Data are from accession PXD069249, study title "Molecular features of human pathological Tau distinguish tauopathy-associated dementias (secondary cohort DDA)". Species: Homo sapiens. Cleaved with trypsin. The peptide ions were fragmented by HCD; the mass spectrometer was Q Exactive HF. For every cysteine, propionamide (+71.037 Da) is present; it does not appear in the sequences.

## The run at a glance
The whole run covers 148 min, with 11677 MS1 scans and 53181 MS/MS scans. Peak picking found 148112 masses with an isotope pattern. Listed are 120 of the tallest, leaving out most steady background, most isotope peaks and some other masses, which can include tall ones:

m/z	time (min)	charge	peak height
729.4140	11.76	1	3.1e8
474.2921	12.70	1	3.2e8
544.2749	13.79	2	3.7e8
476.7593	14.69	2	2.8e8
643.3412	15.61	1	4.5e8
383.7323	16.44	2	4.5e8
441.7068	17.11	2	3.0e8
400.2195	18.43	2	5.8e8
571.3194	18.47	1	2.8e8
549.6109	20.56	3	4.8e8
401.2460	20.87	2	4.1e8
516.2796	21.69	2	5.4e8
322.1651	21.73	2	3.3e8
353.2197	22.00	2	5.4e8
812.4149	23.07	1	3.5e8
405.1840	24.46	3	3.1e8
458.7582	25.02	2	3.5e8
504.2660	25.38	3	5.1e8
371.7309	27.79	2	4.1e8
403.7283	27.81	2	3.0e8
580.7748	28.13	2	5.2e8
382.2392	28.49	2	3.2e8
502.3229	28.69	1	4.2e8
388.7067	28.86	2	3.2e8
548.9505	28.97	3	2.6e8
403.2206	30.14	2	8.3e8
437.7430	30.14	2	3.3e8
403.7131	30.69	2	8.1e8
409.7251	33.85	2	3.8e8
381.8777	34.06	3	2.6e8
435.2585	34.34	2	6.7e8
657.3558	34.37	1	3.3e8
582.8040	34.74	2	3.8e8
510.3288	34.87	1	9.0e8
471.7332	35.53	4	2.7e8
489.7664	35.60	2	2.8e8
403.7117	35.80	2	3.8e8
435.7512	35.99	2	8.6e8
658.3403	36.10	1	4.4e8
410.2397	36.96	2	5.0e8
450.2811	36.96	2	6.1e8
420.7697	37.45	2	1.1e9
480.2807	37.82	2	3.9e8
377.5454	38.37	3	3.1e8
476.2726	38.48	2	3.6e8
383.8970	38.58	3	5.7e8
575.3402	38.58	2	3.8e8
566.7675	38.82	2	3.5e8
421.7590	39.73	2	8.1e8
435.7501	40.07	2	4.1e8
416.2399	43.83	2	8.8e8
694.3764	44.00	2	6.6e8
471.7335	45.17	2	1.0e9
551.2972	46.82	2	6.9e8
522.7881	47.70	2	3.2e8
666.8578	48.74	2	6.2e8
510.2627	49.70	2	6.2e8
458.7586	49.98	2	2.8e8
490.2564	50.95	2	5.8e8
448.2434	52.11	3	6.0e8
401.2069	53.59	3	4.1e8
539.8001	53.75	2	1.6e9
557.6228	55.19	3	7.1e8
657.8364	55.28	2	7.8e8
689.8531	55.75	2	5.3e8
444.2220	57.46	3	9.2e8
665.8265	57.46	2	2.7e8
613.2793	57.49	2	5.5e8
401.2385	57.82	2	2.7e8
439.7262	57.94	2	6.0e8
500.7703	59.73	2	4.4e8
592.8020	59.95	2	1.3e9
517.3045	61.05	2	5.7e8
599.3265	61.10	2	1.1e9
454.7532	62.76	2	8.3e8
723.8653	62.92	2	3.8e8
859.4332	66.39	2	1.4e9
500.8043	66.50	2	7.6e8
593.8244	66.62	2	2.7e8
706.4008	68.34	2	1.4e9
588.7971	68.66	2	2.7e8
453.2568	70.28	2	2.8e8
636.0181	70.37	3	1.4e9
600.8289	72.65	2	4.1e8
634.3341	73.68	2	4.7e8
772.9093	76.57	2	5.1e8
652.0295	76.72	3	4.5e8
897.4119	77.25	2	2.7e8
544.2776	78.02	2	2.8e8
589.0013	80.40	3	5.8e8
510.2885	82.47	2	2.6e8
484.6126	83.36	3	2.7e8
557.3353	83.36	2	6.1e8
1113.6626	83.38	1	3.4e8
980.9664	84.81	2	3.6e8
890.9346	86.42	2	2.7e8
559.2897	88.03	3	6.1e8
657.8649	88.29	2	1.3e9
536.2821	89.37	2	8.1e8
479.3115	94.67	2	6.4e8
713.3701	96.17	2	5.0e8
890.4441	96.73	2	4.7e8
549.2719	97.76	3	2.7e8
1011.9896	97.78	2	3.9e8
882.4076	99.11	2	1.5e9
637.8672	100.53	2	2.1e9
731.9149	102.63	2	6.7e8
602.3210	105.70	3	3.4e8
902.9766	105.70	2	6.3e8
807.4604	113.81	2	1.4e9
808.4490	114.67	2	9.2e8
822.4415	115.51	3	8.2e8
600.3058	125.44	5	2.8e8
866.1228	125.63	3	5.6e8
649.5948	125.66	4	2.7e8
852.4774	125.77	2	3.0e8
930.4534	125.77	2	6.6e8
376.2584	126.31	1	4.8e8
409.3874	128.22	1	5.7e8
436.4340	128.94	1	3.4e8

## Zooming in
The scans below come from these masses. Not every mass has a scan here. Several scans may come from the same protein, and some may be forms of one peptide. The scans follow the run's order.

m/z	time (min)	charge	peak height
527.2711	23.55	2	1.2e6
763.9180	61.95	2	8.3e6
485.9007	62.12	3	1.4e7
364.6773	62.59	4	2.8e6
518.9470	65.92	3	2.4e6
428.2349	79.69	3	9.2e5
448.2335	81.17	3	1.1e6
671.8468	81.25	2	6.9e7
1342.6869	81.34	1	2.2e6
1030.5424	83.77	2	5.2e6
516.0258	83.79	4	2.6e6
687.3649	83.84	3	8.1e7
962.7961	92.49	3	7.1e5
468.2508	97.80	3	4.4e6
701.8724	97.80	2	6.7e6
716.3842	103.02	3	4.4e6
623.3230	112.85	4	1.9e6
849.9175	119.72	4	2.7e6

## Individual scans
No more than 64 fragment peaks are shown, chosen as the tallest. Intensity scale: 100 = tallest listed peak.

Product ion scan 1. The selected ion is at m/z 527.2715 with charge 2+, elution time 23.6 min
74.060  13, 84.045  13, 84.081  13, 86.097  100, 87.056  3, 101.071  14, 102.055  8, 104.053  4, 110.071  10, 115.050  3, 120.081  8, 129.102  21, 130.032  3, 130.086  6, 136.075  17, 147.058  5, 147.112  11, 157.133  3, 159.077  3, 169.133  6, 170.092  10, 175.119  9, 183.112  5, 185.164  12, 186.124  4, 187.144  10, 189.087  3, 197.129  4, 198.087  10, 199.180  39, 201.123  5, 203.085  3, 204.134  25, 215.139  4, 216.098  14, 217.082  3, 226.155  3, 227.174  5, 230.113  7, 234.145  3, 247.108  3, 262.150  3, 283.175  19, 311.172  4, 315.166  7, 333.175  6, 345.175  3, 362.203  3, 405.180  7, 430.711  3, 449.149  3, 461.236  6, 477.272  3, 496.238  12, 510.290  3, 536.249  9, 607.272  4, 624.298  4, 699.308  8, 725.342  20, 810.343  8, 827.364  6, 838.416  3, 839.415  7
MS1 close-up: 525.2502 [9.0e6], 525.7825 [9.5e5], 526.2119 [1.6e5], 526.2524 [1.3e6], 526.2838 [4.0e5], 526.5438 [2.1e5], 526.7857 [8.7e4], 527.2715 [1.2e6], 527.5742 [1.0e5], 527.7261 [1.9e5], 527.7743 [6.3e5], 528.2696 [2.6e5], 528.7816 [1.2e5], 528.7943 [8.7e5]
Suggested sequence: LIQYCQSK
Est. probability: 99%
Peak annotations: imm(L/I) = 86.097, a2 = 199.180, y1-H2O = 129.102, imm(Y) = 136.075, imm(Q) = 101.071, imm(K-NH3) = 84.081, imm(Q-NH3) = 84.045, y1 = 147.112, y4 = 536.249, y5 = 699.308, y6-NH3 = 810.343, y6-H2O^2+ = 405.180, y1-NH3 = 130.086, y6 = 827.364, b2 = 227.174, y3 = 362.203, y2 = 234.145, y3-NH3 = 345.175
Likely interfering peptide: GGTLTQYEGK [z=2] - b2 = 115.050, y2 = 204.134, b3 = 216.098, y3 = 333.175, y4 = 496.238, y5 = 624.298, y6 = 725.342

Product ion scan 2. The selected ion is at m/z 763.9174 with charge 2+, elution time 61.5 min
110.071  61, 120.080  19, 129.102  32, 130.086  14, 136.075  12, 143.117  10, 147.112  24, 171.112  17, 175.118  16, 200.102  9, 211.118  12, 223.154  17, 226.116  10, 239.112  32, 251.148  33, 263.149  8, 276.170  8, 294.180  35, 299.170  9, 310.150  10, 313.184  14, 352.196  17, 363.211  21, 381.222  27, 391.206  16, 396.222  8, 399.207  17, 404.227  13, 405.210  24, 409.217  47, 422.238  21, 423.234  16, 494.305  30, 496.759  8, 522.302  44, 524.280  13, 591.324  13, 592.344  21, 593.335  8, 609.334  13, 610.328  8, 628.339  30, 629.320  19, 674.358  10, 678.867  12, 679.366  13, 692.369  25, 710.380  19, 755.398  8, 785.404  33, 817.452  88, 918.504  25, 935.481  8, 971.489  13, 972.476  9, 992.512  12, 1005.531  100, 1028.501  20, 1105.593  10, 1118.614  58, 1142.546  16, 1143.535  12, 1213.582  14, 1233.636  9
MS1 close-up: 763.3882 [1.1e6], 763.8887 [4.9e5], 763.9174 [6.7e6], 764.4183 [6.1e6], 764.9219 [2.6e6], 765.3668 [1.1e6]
Suggested sequence: VATHLSTPQGLQFK
Est. probability: 99%
Peak annotations: y9 = 1005.531, y7 = 817.452, imm(H) = 110.071, y10 = 1118.614, b4 = 409.217, b5 = 522.302, y2 = 294.180, int HL = 251.148, int TH = 239.112, y1-H2O = 129.102, a5 = 494.305, y11^2+ = 628.339, a4 = 381.222, b7-H2O = 692.369, y8 = 918.504, y1 = 147.112, y3-NH3 = 405.210, y5 = 592.344, y3 = 422.238, b7 = 710.380, imm(F) = 120.080, int THL = 352.196, b2 = 171.112, int HL-CO = 223.154, int ATHL = 423.234, b4-H2O = 391.206, y1-NH3 = 130.086, b6 = 609.334, y3-H2O = 404.227, b6-H2O = 591.324, int PQGLQ = 524.280, y12^2+ isotope = 679.366, int TH-CO = 211.118, b10 = 992.512, y12^2+ = 678.867, int PQ = 226.116, a2 = 143.117, int ATH = 310.150, b11 = 1105.593, int QGL = 299.170, y2-H2O = 276.170, b9 = 935.481, p-NH3^2+ = 755.398, int PQGL = 396.222, b10^2+ = 496.759
Likely interfering peptide: LAQANGWGVMVSHR [z=2] - y1 = 175.118, b3 = 313.184, y3 = 399.207, y5 = 629.320, y7 = 785.404, y8 = 971.489, y9 = 1028.501, y10 = 1142.546, y11 = 1213.582

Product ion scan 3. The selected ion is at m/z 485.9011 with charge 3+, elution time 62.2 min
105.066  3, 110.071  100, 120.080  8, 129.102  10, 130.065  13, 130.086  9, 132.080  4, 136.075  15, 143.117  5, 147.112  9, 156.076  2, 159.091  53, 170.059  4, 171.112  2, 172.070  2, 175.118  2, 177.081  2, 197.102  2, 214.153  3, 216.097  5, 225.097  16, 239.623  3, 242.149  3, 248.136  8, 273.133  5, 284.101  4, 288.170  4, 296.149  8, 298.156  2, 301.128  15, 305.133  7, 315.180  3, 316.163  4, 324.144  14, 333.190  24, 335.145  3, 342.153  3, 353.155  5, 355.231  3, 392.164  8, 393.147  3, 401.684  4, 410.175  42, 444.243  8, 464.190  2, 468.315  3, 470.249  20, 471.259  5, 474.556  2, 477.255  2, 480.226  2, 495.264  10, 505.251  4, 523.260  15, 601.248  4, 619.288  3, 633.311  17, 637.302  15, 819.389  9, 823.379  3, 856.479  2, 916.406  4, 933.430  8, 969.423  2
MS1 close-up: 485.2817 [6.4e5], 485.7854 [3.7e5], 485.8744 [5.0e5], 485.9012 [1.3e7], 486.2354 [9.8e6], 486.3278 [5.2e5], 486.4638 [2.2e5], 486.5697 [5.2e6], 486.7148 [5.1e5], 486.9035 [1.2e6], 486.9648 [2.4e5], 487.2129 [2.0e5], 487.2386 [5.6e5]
Suggested sequence: HSQGINWYHWK
Est. probability: 99%
Peak annotations: imm(H) = 110.071, imm(W) = 159.091, b4 = 410.175, y2 = 333.190, y3 = 470.249, y4 = 633.311, b2 = 225.097, int NW = 301.128, b5 = 523.260, b6 = 637.302, imm(Y) = 136.075, int HW = 324.144, a5 = 495.264, y1-H2O = 129.102, y1-NH3 = 130.086, y5 = 819.389, y1 = 147.112, b4-H2O = 392.164, int HW-CO = 296.149, y6 = 933.430, b3 = 353.155, int GI-CO = 143.117, int SQ = 216.097, int NW-CO = 273.133, int NWYH = 601.248, y5-NH3^2+ = 401.684, y2-NH3 = 316.163, b5-H2O = 505.251, y6-NH3 = 916.406, b6-H2O = 619.288, b3-H2O = 335.145, y2-H2O = 315.180, b4-NH3 = 393.147, b7 = 823.379, int GI = 171.112, int NWY = 464.190, p-NH3^3+ = 480.226, b3^2+ = 177.081, a2 = 197.102, b8-NH3 = 969.423

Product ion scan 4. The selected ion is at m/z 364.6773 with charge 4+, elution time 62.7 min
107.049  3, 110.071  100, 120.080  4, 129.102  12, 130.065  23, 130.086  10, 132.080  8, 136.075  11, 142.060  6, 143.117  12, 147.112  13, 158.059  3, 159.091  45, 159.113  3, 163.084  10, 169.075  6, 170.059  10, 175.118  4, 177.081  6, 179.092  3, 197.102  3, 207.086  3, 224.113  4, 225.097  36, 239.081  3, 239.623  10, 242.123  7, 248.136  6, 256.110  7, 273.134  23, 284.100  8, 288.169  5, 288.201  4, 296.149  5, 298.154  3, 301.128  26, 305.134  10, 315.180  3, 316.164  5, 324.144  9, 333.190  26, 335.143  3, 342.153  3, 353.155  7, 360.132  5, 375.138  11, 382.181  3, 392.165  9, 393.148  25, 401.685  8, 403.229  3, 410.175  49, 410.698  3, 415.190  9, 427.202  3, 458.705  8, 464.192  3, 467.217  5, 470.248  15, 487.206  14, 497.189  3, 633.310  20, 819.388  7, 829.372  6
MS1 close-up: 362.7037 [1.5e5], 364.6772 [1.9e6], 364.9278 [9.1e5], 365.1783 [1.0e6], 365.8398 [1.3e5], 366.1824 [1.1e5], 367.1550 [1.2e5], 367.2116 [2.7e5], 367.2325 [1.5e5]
The same neutral mass as scan 3, at another charge and at about the same time. Recurring here: that scan's b3, b3^2+, b4, y1, y2, y3, y4 and y5.
Suggested sequence: HSQGINWYHWK
Est. probability: 99%
Peak annotations: imm(H) = 110.071, b4 = 410.175, imm(W) = 159.091, b2 = 225.097, int NW = 301.128, y2 = 333.190, b4-NH3 = 393.148, int NW-CO = 273.134, y4 = 633.310, y3 = 470.248, int WYH = 487.206, y1 = 147.112, y1-H2O = 129.102, imm(Y) = 136.075, y1-NH3 = 130.086, int HW = 324.144, b4-H2O = 392.165, y5-NH3^2+ = 401.685, y6-NH3^2+ = 458.705, b3 = 353.155, y5 = 819.388, b3^2+ = 177.081, int HW-CO = 296.149, y2-NH3 = 316.164, y6^2+ = 467.217, b2-H2O = 207.086, y2-H2O = 315.180, int NWY = 464.192, a4 = 382.181, a2 = 197.102, b3-H2O = 335.143

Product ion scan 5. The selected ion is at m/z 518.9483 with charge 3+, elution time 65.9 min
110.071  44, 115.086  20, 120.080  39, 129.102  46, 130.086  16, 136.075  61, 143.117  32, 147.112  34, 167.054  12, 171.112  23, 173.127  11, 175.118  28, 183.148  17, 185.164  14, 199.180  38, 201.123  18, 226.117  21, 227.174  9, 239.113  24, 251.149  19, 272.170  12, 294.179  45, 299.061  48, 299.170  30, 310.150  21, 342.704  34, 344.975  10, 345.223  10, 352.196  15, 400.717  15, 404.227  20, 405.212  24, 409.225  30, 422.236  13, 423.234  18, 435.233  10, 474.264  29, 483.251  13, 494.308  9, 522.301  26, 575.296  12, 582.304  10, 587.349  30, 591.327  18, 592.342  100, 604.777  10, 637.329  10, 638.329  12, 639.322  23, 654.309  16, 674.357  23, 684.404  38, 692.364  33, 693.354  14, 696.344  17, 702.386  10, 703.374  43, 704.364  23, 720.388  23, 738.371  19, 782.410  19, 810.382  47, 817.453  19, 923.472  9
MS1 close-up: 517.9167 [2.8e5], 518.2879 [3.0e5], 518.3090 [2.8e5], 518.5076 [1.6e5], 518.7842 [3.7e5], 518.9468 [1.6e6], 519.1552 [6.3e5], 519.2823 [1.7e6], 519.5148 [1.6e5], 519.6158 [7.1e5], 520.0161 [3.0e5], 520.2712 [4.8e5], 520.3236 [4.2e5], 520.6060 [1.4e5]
Against scan 2, the neutral mass is about 28.00 Da heavier. The peaks in common include scan 2's b2, b5, y1, y2, y3, y5 and y7. Shifted by that mass: scan 2's b6 to 637.329, b7 to 738.371.
Suggested sequence: VATHLS(fo)TPQGLQFK
Est. probability: 75%
Also possible: VATHLST(fo)PQGLQFK, 10%
Positional isomers that this scan does not fully resolve.
Peak annotations under the best match: y5 = 592.342, y1-H2O = 129.102, y2 = 294.179, imm(H) = 110.071, y6-NH3 = 703.374, imm(F) = 120.080, y1 = 147.112, a2 = 143.117, int QGL = 299.170, b5 = 522.301, y3-NH3 = 405.212, b2 = 171.112, int ATH = 310.150, y3-H2O = 404.227, y7 = 817.453, b7 = 738.371, int ATHL = 423.234, b13-NH3^2+ = 696.344, y1-NH3 = 130.086, y7-NH3^2+ = 400.717, int THL = 352.196, y3 = 422.236, b6 = 637.329, a5 = 494.308

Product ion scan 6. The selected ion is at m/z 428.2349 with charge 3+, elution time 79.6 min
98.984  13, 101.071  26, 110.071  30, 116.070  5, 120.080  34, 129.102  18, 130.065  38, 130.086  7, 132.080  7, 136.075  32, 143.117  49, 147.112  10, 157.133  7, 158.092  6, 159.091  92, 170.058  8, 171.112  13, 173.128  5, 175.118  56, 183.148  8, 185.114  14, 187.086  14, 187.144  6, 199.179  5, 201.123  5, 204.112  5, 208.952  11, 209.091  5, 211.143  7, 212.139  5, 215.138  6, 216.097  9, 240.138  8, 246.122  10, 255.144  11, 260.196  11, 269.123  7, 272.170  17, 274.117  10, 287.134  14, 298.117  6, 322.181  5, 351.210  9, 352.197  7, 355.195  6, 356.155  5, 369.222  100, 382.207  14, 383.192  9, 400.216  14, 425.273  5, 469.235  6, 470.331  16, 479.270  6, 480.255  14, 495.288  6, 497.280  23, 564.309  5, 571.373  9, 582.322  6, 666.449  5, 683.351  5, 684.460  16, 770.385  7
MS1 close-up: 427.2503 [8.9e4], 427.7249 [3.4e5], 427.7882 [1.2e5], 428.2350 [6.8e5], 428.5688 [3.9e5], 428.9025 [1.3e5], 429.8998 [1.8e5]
Suggested sequence: QSALISWQPPR
Est. probability: 99%
Peak annotations: y3 = 369.222, imm(W) = 159.091, y1 = 175.118, a1 = 101.071, y4 = 497.280, y2 = 272.170, y3^2+ = 185.114, b4 = 400.216, b4-H2O = 382.207, b3 = 287.134, y4-NH3 = 480.255, y2-NH3 = 255.144, int SW = 274.117, int SW-CO = 246.122, b2 = 216.097, b4-NH3 = 383.192, y3-H2O = 351.210, b3-H2O = 269.123, y3-NH3 = 352.197, y6 = 770.385, b6-H2O = 582.322, b5-H2O = 495.288, y1-NH3 = 158.092, y4-H2O = 479.270, int IS = 201.123, int IS-CO = 173.128

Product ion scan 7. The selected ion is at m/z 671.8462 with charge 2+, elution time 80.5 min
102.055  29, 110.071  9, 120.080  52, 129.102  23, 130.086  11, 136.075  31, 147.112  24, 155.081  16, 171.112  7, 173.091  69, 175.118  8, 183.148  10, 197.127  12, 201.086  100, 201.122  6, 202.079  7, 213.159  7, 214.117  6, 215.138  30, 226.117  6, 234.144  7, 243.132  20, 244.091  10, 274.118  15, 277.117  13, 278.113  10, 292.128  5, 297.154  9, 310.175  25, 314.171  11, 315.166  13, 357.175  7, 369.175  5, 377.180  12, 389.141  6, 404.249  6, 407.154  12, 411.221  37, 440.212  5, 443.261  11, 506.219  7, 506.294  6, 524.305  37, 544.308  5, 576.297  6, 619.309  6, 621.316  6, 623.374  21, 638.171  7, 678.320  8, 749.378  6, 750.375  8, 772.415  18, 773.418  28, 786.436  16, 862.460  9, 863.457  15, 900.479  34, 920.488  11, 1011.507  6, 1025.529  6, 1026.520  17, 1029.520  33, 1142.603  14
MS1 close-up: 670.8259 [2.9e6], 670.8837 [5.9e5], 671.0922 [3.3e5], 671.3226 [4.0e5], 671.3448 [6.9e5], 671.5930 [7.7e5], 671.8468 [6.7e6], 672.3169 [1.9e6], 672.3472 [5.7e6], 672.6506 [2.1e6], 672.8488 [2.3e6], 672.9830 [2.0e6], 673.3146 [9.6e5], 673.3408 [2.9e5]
Suggested sequence: AEIENYVLTYK
Est. probability: 99%
Peak annotations: b2 = 201.086, a2 = 173.091, y4 = 524.305, y3 = 411.221, y7 = 900.479, y8 = 1029.520, imm(Y) = 136.075, int LT = 215.138, imm(E) = 102.055, y2 = 310.175, y1 = 147.112, y1-H2O = 129.102, y5 = 623.374, int EI = 243.132, y6 = 786.436, y9 = 1142.603, int NYV = 377.180, int ENY = 407.154, int LT-H2O = 197.127, y1-NH3 = 130.086, b3 = 314.171, int NY = 278.113, int EN = 244.091, int ENYV = 506.219, int IEN = 357.175, int VL = 213.159, y8-H2O = 1011.507, y4-H2O = 506.294, int ENY-H2O = 389.141

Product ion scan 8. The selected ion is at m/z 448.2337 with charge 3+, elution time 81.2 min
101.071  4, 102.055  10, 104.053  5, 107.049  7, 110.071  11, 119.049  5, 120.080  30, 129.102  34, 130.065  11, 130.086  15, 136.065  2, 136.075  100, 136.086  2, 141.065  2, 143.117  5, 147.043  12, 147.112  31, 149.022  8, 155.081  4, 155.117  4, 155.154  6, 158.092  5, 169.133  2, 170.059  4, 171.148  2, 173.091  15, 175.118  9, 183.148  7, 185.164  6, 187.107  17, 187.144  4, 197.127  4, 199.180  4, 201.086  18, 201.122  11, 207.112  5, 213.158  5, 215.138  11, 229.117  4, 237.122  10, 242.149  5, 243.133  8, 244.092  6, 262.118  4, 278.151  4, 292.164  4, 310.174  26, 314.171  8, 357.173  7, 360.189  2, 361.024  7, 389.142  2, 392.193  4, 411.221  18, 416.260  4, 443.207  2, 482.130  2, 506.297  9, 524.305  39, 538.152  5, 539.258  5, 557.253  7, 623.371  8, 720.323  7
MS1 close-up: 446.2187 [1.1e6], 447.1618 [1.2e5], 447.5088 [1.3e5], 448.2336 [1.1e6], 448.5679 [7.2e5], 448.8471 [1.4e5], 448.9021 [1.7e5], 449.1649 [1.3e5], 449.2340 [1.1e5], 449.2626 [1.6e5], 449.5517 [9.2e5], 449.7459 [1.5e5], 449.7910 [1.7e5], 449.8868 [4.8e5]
The same neutral mass as scan 7, in a different charge state. The peaks in common include that scan's b2, b3, y1, y2, y3, y4 and y5.
Suggested sequence: AEIENYVLTYK
Est. probability: 99%
Peak annotations: imm(Y) = 136.075, y4 = 524.305, y1-H2O = 129.102, y1 = 147.112, y2 = 310.174, y3 = 411.221, b2 = 201.086, y1-NH3 = 130.086, a2 = 173.091, int LT = 215.138, imm(E) = 102.055, y4-H2O = 506.297, y5 = 623.371, b3 = 314.171, int EI = 243.133, b6 = 720.323, b5 = 557.253, int IEN = 357.173, int VL-CO = 185.164, int EN = 244.092, int VL = 213.158, y2-H2O = 292.164, int LT-CO = 187.144, int LT-H2O = 197.127, b4 = 443.207

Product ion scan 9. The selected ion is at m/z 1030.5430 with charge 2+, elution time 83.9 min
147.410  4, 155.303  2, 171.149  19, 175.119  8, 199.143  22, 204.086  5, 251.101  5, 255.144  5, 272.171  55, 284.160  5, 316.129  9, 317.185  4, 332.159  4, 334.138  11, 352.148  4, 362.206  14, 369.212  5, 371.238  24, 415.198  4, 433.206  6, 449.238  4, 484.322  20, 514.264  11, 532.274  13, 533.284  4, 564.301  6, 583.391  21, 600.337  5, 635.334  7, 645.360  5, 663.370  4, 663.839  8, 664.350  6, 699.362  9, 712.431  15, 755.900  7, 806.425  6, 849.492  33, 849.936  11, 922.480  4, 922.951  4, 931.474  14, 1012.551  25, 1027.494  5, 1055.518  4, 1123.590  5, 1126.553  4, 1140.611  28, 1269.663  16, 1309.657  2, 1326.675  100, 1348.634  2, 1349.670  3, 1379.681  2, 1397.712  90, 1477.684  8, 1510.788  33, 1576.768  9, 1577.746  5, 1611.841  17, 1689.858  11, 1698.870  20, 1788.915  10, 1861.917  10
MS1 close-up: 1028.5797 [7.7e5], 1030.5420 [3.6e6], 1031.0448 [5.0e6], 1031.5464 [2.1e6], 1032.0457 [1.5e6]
Suggested sequence: VVYSTLAGEQYHEVLVPR
Est. probability: 99%
Peak annotations: y11 = 1326.675, y12 = 1397.712, y2 = 272.171, y13 = 1510.788, y7 = 849.492, y9 = 1140.611, y8 = 1012.551, y3 = 371.238, b2 = 199.143, y5 = 583.391, y4 = 484.322, y15 = 1698.870, a2 = 171.149, y14 = 1611.841, y10 = 1269.663, y6 = 712.431, y16^2+ = 931.474, b3 = 362.206, b5-H2O = 532.274, int YST-H2O = 334.138, y15^2+ = 849.936, b15 = 1689.858, b16 = 1788.915, y16 = 1861.917, y12^2+ = 699.362, b14 = 1576.768, b13 = 1477.684, y11^2+ = 663.839, y1 = 175.119, y10^2+ = 635.334, y13^2+ = 755.900, y14^2+ = 806.425, y2-NH3 = 255.144, b6-H2O = 645.360, int YS = 251.101, y9-NH3 = 1123.590, int YST = 352.148, b4 = 449.238, b6 = 663.370, y16-H2O^2+ = 922.480, y16-NH3^2+ = 922.951, b12 = 1348.634, y11-NH3 = 1309.657

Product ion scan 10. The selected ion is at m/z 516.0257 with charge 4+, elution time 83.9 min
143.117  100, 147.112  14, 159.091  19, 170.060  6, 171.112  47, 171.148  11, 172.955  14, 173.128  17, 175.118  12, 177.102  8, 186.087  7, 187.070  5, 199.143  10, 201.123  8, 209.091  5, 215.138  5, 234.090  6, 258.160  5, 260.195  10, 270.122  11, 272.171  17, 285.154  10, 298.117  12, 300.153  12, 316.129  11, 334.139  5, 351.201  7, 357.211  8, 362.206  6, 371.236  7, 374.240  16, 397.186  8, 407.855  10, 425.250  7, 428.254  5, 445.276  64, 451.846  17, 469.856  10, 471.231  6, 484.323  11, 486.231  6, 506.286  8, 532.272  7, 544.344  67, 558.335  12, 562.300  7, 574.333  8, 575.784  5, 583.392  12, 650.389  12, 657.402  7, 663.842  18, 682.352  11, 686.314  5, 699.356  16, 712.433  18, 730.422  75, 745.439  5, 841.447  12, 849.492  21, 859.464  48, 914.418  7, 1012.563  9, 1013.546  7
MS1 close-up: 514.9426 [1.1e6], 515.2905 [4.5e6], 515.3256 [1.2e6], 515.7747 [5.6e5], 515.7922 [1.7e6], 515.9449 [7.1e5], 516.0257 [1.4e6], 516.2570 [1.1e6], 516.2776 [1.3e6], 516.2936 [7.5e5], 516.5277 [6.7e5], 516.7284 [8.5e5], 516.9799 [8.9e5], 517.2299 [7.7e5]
Suggested sequence: VVYSTLAGEQYHEVLVPR at M+1
Est. probability: 99%
Peak annotations: y7 = 849.492, y6 = 712.433, y11^2+ = 663.842, y2 = 272.171, y12^2+ = 699.356, y1 = 175.118, y5 = 583.392, y4 = 484.323, a2 = 171.148, b2 = 199.143, y8 = 1012.563, y3 = 371.236, y9-NH3^2+ = 562.300, b5-H2O = 532.272, y7^2+ = 425.250, b3 = 362.206

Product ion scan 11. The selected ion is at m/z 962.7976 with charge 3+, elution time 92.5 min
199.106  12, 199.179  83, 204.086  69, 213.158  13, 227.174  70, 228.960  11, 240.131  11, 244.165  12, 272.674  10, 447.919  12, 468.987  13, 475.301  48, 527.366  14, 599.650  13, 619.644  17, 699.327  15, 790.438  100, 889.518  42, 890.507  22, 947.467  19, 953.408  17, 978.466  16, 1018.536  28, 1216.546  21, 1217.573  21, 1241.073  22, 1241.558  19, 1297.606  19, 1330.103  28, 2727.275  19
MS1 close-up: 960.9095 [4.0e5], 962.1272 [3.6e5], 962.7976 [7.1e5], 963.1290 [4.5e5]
Suggested sequence: LILNYSPRDEEEEM(ox)MEVSLDATKR at M+2
Est. probability: 45%
Also possible: LILNYSPRDEEEEMM(ox)EVSLDATKR at M+2, 25%; LILN(deam)YSPRDEEEEM(ox)MEVSLDATKR at M+1, 15%
Peak annotations under the best match: y7 = 790.438, a2 = 199.179, b2 = 227.174, y4 = 475.301, y8 = 889.518, y9 = 1018.536, b21^2+ = 1241.073

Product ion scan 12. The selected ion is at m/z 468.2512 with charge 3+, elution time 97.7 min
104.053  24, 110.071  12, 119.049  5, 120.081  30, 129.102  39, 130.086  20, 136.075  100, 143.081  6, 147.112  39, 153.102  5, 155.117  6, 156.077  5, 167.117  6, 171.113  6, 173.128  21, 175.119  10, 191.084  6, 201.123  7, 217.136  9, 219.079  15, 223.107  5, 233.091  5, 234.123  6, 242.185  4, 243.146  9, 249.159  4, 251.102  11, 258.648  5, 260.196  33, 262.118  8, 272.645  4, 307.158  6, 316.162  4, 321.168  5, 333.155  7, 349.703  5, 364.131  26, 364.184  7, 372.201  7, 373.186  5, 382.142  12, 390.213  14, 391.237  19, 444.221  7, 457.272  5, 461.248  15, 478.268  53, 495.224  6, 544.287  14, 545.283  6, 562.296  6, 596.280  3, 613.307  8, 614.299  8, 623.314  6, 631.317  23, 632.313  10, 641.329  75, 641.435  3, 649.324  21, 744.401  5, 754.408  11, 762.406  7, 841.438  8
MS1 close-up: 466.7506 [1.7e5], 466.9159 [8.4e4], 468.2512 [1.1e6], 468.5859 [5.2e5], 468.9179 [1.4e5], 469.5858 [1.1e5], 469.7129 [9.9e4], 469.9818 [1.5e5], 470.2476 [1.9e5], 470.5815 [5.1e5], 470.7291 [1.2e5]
Suggested sequence: KNFATSLYSMIK
Est. probability: 99%
Peak annotations: imm(Y) = 136.075, y5 = 641.329, y4 = 478.268, y1-H2O = 129.102, y1 = 147.112, y2 = 260.196, imm(F) = 120.081, int YSM-H2O = 364.131, imm(M) = 104.053, b6-H2O = 631.317, int SL-CO = 173.128, b6 = 649.324, y1-NH3 = 130.086, y3 = 391.237, int SM = 219.079, b4 = 461.248, b5-H2O = 544.287, b3 = 390.213, int YSM = 382.142, int YS = 251.102, y6 = 754.408, b2 = 243.146, int NF = 262.118, y7 = 841.438, b4-NH3 = 444.221, int NFA = 333.155, b3-H2O = 372.201, int SL = 201.123, b7 = 762.406, int SLY = 364.184, int SM-CO = 191.084, int LYSM = 495.224, b5 = 562.296, int NF-CO = 234.123, y5-H2O = 623.314, b3-NH3 = 373.186, int YS-CO = 223.107, int YS-H2O = 233.091, b7-H2O = 744.401, y5^2+ = 321.168, y2-H2O = 242.185, b6-H2O^2+ = 316.162, b5-H2O^2+ = 272.645

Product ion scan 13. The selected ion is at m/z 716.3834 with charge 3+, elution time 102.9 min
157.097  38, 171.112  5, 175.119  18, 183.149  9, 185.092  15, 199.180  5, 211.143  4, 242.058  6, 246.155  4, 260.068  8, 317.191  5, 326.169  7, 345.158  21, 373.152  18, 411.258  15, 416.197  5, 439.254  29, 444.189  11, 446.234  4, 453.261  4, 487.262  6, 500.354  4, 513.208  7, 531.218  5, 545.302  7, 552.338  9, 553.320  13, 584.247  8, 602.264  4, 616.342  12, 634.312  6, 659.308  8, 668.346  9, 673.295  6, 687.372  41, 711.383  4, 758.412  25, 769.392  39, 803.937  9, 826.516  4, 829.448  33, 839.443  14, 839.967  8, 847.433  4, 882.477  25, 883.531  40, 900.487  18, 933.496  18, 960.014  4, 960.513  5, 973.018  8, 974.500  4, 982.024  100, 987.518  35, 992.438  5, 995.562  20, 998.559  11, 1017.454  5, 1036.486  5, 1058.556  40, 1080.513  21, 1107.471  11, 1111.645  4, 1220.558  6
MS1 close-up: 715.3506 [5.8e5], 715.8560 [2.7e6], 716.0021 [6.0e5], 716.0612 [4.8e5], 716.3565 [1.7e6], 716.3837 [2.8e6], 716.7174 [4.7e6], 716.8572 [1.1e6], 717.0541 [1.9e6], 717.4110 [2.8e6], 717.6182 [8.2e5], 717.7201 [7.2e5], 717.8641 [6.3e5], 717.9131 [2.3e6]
Suggested sequence: no reliable match

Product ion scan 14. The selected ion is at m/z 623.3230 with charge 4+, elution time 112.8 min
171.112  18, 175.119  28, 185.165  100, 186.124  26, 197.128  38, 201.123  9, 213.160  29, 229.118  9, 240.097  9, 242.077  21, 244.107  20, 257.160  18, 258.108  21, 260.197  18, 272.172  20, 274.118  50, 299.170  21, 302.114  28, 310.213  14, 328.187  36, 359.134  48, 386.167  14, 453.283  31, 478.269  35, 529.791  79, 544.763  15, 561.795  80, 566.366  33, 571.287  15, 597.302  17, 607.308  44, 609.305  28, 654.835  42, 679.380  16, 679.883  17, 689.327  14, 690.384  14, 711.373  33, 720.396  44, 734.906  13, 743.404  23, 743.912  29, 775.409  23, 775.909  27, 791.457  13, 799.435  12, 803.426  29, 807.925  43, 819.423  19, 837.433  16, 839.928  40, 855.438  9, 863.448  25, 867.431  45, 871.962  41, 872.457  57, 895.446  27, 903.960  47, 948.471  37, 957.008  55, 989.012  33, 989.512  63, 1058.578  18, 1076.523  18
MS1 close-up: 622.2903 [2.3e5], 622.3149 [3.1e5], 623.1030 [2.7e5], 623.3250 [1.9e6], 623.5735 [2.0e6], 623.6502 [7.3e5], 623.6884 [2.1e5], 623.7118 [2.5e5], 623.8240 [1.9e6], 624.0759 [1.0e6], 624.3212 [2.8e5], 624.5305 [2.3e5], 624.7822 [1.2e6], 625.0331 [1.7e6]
Suggested sequence: VLDWGLQEQLWPHM(ox)EALRPR
Est. probability: 90%
Also possible: VLDWGLQEQLWP(ox)HMEALRPR, 10%
Positional isomers that this scan does not fully resolve.
Peak annotations under the best match: a2 = 185.165, y9^2+ = 561.795, y16^2+ isotope = 989.512, y14-CH4SO^2+ isotope = 872.457, y16-CH4SO^2+ = 957.008, int DWG = 359.134, y14^2+ = 903.960, y13-CH4SO^2+ = 807.925, y10^2+ = 654.835, y14-CH4SO^2+ = 871.962, y13^2+ = 839.928, b3 = 328.187, y16^2+ = 989.012, y11^2+ = 711.373, b2 = 213.160, y12-CH4SO^2+ isotope = 743.912, y1 = 175.119, y12^2+ isotope = 775.909, y14-NH3^2+ = 895.446, y12^2+ = 775.409, y12-CH4SO^2+ = 743.404, int GLQ = 299.170, y2 = 272.172, y11-CH4SO^2+ isotope = 679.883, y11-CH4SO^2+ = 679.380, b5 = 571.287, int QEQ = 386.167

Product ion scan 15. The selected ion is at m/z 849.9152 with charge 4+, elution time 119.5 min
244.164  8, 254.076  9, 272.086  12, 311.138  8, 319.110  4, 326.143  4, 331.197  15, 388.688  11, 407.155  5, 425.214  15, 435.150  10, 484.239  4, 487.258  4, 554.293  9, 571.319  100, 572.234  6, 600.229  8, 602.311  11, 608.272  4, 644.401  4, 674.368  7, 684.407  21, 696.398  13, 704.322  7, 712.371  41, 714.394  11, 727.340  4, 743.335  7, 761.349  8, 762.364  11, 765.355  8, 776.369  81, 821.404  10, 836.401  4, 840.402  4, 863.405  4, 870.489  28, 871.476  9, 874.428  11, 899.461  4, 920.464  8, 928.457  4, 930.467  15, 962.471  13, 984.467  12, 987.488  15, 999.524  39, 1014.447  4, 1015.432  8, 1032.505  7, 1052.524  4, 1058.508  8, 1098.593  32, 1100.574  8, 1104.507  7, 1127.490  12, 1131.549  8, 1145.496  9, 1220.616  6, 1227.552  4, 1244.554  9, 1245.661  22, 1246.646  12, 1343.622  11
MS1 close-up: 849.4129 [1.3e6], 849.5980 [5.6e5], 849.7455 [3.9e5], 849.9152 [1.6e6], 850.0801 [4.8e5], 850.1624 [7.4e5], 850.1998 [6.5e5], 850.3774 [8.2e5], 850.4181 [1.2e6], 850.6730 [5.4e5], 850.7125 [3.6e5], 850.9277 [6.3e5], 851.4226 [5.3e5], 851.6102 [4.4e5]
Suggested sequence: ATLTDLVPGTEYGVGISAVMN(deam)SQQSVPATM(ox)NAR at M+1
Est. probability: 30%
Also possible: ATLTDLVPGTEYGVGISAVMNSQ(deam)QSVPATM(ox)NAR at M+1, 10%; ATLTDLVPGTEYGVGISAVMNSQQ(deam)SVPATM(ox)NAR at M+1, 10%; ATLTDLVPGTEYGVGISAVMNSQQSVPATM(ox)NAR at M+2, 10%
Deamidation and a 13C precursor both add about 1 Da.
Peak annotations under the best match: y7 = 776.369, y7-CH4SO = 712.371, b7-H2O = 696.398, y9 = 962.471, b7 = 714.394, y7^2+ = 388.688, b5-H2O = 484.239, y5 = 608.272

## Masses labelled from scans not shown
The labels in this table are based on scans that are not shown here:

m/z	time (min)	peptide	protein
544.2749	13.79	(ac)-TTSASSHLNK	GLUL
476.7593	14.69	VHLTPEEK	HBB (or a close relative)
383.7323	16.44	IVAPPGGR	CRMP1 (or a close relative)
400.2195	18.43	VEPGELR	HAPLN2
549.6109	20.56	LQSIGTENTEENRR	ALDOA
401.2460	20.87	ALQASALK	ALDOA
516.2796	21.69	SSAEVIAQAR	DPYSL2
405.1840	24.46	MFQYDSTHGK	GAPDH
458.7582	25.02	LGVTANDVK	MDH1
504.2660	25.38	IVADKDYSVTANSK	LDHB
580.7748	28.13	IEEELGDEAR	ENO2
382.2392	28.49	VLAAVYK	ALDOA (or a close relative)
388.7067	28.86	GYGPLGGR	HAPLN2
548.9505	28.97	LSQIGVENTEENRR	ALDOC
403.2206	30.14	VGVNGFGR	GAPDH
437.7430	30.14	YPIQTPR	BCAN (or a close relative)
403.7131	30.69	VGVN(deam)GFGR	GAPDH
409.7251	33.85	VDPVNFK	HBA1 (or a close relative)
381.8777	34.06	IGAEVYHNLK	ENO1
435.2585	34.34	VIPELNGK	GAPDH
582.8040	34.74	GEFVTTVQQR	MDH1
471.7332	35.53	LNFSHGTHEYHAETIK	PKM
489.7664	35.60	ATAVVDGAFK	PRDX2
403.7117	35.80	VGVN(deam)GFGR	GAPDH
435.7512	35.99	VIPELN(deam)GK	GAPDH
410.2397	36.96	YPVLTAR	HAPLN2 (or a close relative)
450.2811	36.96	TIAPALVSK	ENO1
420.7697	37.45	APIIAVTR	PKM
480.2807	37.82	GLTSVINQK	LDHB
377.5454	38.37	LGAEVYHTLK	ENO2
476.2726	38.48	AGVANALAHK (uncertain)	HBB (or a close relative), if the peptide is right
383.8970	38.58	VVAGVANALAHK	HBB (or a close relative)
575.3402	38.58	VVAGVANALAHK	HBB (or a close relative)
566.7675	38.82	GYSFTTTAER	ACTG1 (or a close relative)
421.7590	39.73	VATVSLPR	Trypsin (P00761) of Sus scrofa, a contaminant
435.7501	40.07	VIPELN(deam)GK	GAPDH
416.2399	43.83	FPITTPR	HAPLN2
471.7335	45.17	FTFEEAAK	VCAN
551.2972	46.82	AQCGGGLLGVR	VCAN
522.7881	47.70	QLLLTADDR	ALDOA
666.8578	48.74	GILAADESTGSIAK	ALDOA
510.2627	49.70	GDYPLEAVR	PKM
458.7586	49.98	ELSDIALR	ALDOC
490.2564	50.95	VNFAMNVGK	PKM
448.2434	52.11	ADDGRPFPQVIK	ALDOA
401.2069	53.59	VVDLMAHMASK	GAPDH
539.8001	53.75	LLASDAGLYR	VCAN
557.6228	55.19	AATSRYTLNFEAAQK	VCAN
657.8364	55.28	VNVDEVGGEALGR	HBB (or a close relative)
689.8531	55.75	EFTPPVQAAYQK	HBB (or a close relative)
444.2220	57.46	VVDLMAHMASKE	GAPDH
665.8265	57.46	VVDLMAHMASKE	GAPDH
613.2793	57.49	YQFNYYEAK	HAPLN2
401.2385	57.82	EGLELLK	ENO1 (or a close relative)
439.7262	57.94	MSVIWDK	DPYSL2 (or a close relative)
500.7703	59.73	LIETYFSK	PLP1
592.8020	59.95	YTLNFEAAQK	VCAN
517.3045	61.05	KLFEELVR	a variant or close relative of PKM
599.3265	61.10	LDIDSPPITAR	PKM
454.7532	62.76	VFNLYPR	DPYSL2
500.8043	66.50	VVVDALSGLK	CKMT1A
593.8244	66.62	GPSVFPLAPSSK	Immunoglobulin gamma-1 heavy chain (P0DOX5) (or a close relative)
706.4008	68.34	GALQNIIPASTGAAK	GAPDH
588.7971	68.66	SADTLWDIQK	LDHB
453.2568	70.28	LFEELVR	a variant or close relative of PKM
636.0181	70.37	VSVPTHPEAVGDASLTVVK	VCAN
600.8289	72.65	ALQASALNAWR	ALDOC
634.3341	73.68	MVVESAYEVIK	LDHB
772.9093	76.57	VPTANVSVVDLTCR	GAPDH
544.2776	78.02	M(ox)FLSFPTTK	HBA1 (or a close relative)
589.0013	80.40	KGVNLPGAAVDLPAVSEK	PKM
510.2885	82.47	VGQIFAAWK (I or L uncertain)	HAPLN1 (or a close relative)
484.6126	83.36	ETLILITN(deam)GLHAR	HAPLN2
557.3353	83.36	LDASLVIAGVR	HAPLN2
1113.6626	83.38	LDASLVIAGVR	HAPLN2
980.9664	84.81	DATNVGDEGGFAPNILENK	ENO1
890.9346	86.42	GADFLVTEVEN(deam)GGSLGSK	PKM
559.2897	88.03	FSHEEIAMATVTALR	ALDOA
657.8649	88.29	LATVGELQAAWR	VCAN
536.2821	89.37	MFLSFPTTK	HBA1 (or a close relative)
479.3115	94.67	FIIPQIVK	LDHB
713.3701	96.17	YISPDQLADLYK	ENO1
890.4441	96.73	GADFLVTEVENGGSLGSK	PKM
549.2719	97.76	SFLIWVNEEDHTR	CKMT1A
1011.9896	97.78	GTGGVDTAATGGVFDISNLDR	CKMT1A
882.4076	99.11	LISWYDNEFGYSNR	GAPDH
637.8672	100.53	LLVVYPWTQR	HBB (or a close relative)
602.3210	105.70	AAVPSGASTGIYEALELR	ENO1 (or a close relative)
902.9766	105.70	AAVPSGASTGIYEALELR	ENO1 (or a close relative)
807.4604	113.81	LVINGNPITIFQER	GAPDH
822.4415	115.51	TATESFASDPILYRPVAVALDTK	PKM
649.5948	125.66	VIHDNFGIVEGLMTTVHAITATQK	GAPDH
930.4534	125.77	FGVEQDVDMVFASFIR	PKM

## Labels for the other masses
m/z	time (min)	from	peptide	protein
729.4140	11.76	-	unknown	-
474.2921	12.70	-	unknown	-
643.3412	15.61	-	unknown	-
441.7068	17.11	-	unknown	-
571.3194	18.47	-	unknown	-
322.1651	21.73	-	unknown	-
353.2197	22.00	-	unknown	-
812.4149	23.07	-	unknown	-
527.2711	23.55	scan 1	LIQYCQSK	AKR1B1
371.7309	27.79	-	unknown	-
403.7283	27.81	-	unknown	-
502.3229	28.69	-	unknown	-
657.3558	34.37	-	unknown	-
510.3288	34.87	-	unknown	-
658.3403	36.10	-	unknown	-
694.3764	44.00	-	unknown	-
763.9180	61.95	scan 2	VATHLSTPQGLQFK	TNR
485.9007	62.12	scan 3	HSQGINWYHWK	TNR
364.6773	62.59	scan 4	HSQGINWYHWK	TNR
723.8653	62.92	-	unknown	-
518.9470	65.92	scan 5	VATHLS(fo)TPQGLQFK (site uncertain)	TNR
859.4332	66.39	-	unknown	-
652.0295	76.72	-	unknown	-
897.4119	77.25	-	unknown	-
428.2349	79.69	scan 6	QSALISWQPPR	TNR
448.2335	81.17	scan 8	AEIENYVLTYK	TNR
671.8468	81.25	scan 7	AEIENYVLTYK	TNR
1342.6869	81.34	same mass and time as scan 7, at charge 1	AEIENYVLTYK	TNR
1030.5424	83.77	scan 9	VVYSTLAGEQYHEVLVPR	TNR
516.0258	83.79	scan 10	VVYSTLAGEQYHEVLVPR at M+1	TNR
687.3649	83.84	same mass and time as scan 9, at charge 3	VVYSTLAGEQYHEVLVPR	TNR
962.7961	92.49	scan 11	LILNYSPRDEEEEM(ox)MEVSLDATKR at M+2 (modification uncertain)	TNR
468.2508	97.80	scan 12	KNFATSLYSMIK	ANXA5
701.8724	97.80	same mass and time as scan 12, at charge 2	KNFATSLYSMIK	ANXA5
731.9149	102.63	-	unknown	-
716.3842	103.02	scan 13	unknown	-
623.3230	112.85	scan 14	VLDWGLQEQLWPHM(ox)EALRPR (site uncertain)	ISYNA1
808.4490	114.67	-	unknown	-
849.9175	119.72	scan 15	ATLTDLVPGTEYGVGISAVMN(deam)SQQSVPATM(ox)NAR at M+1 (only a guess)	TNR, if the peptide is right
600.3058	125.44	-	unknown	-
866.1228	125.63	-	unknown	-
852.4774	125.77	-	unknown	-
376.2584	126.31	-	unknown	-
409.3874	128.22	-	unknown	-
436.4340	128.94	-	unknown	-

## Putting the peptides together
- Scans 2, 3, 4, 5, 6, 7, 8, 9, 10 and 11: 6 peptides of Tenascin-R (TNR, Q92752). These scans cover residues 411-424, 626-643, 804-827, 1055-1076 and 1317-1327 of its 1358 residues. Scan 15 may belong here too.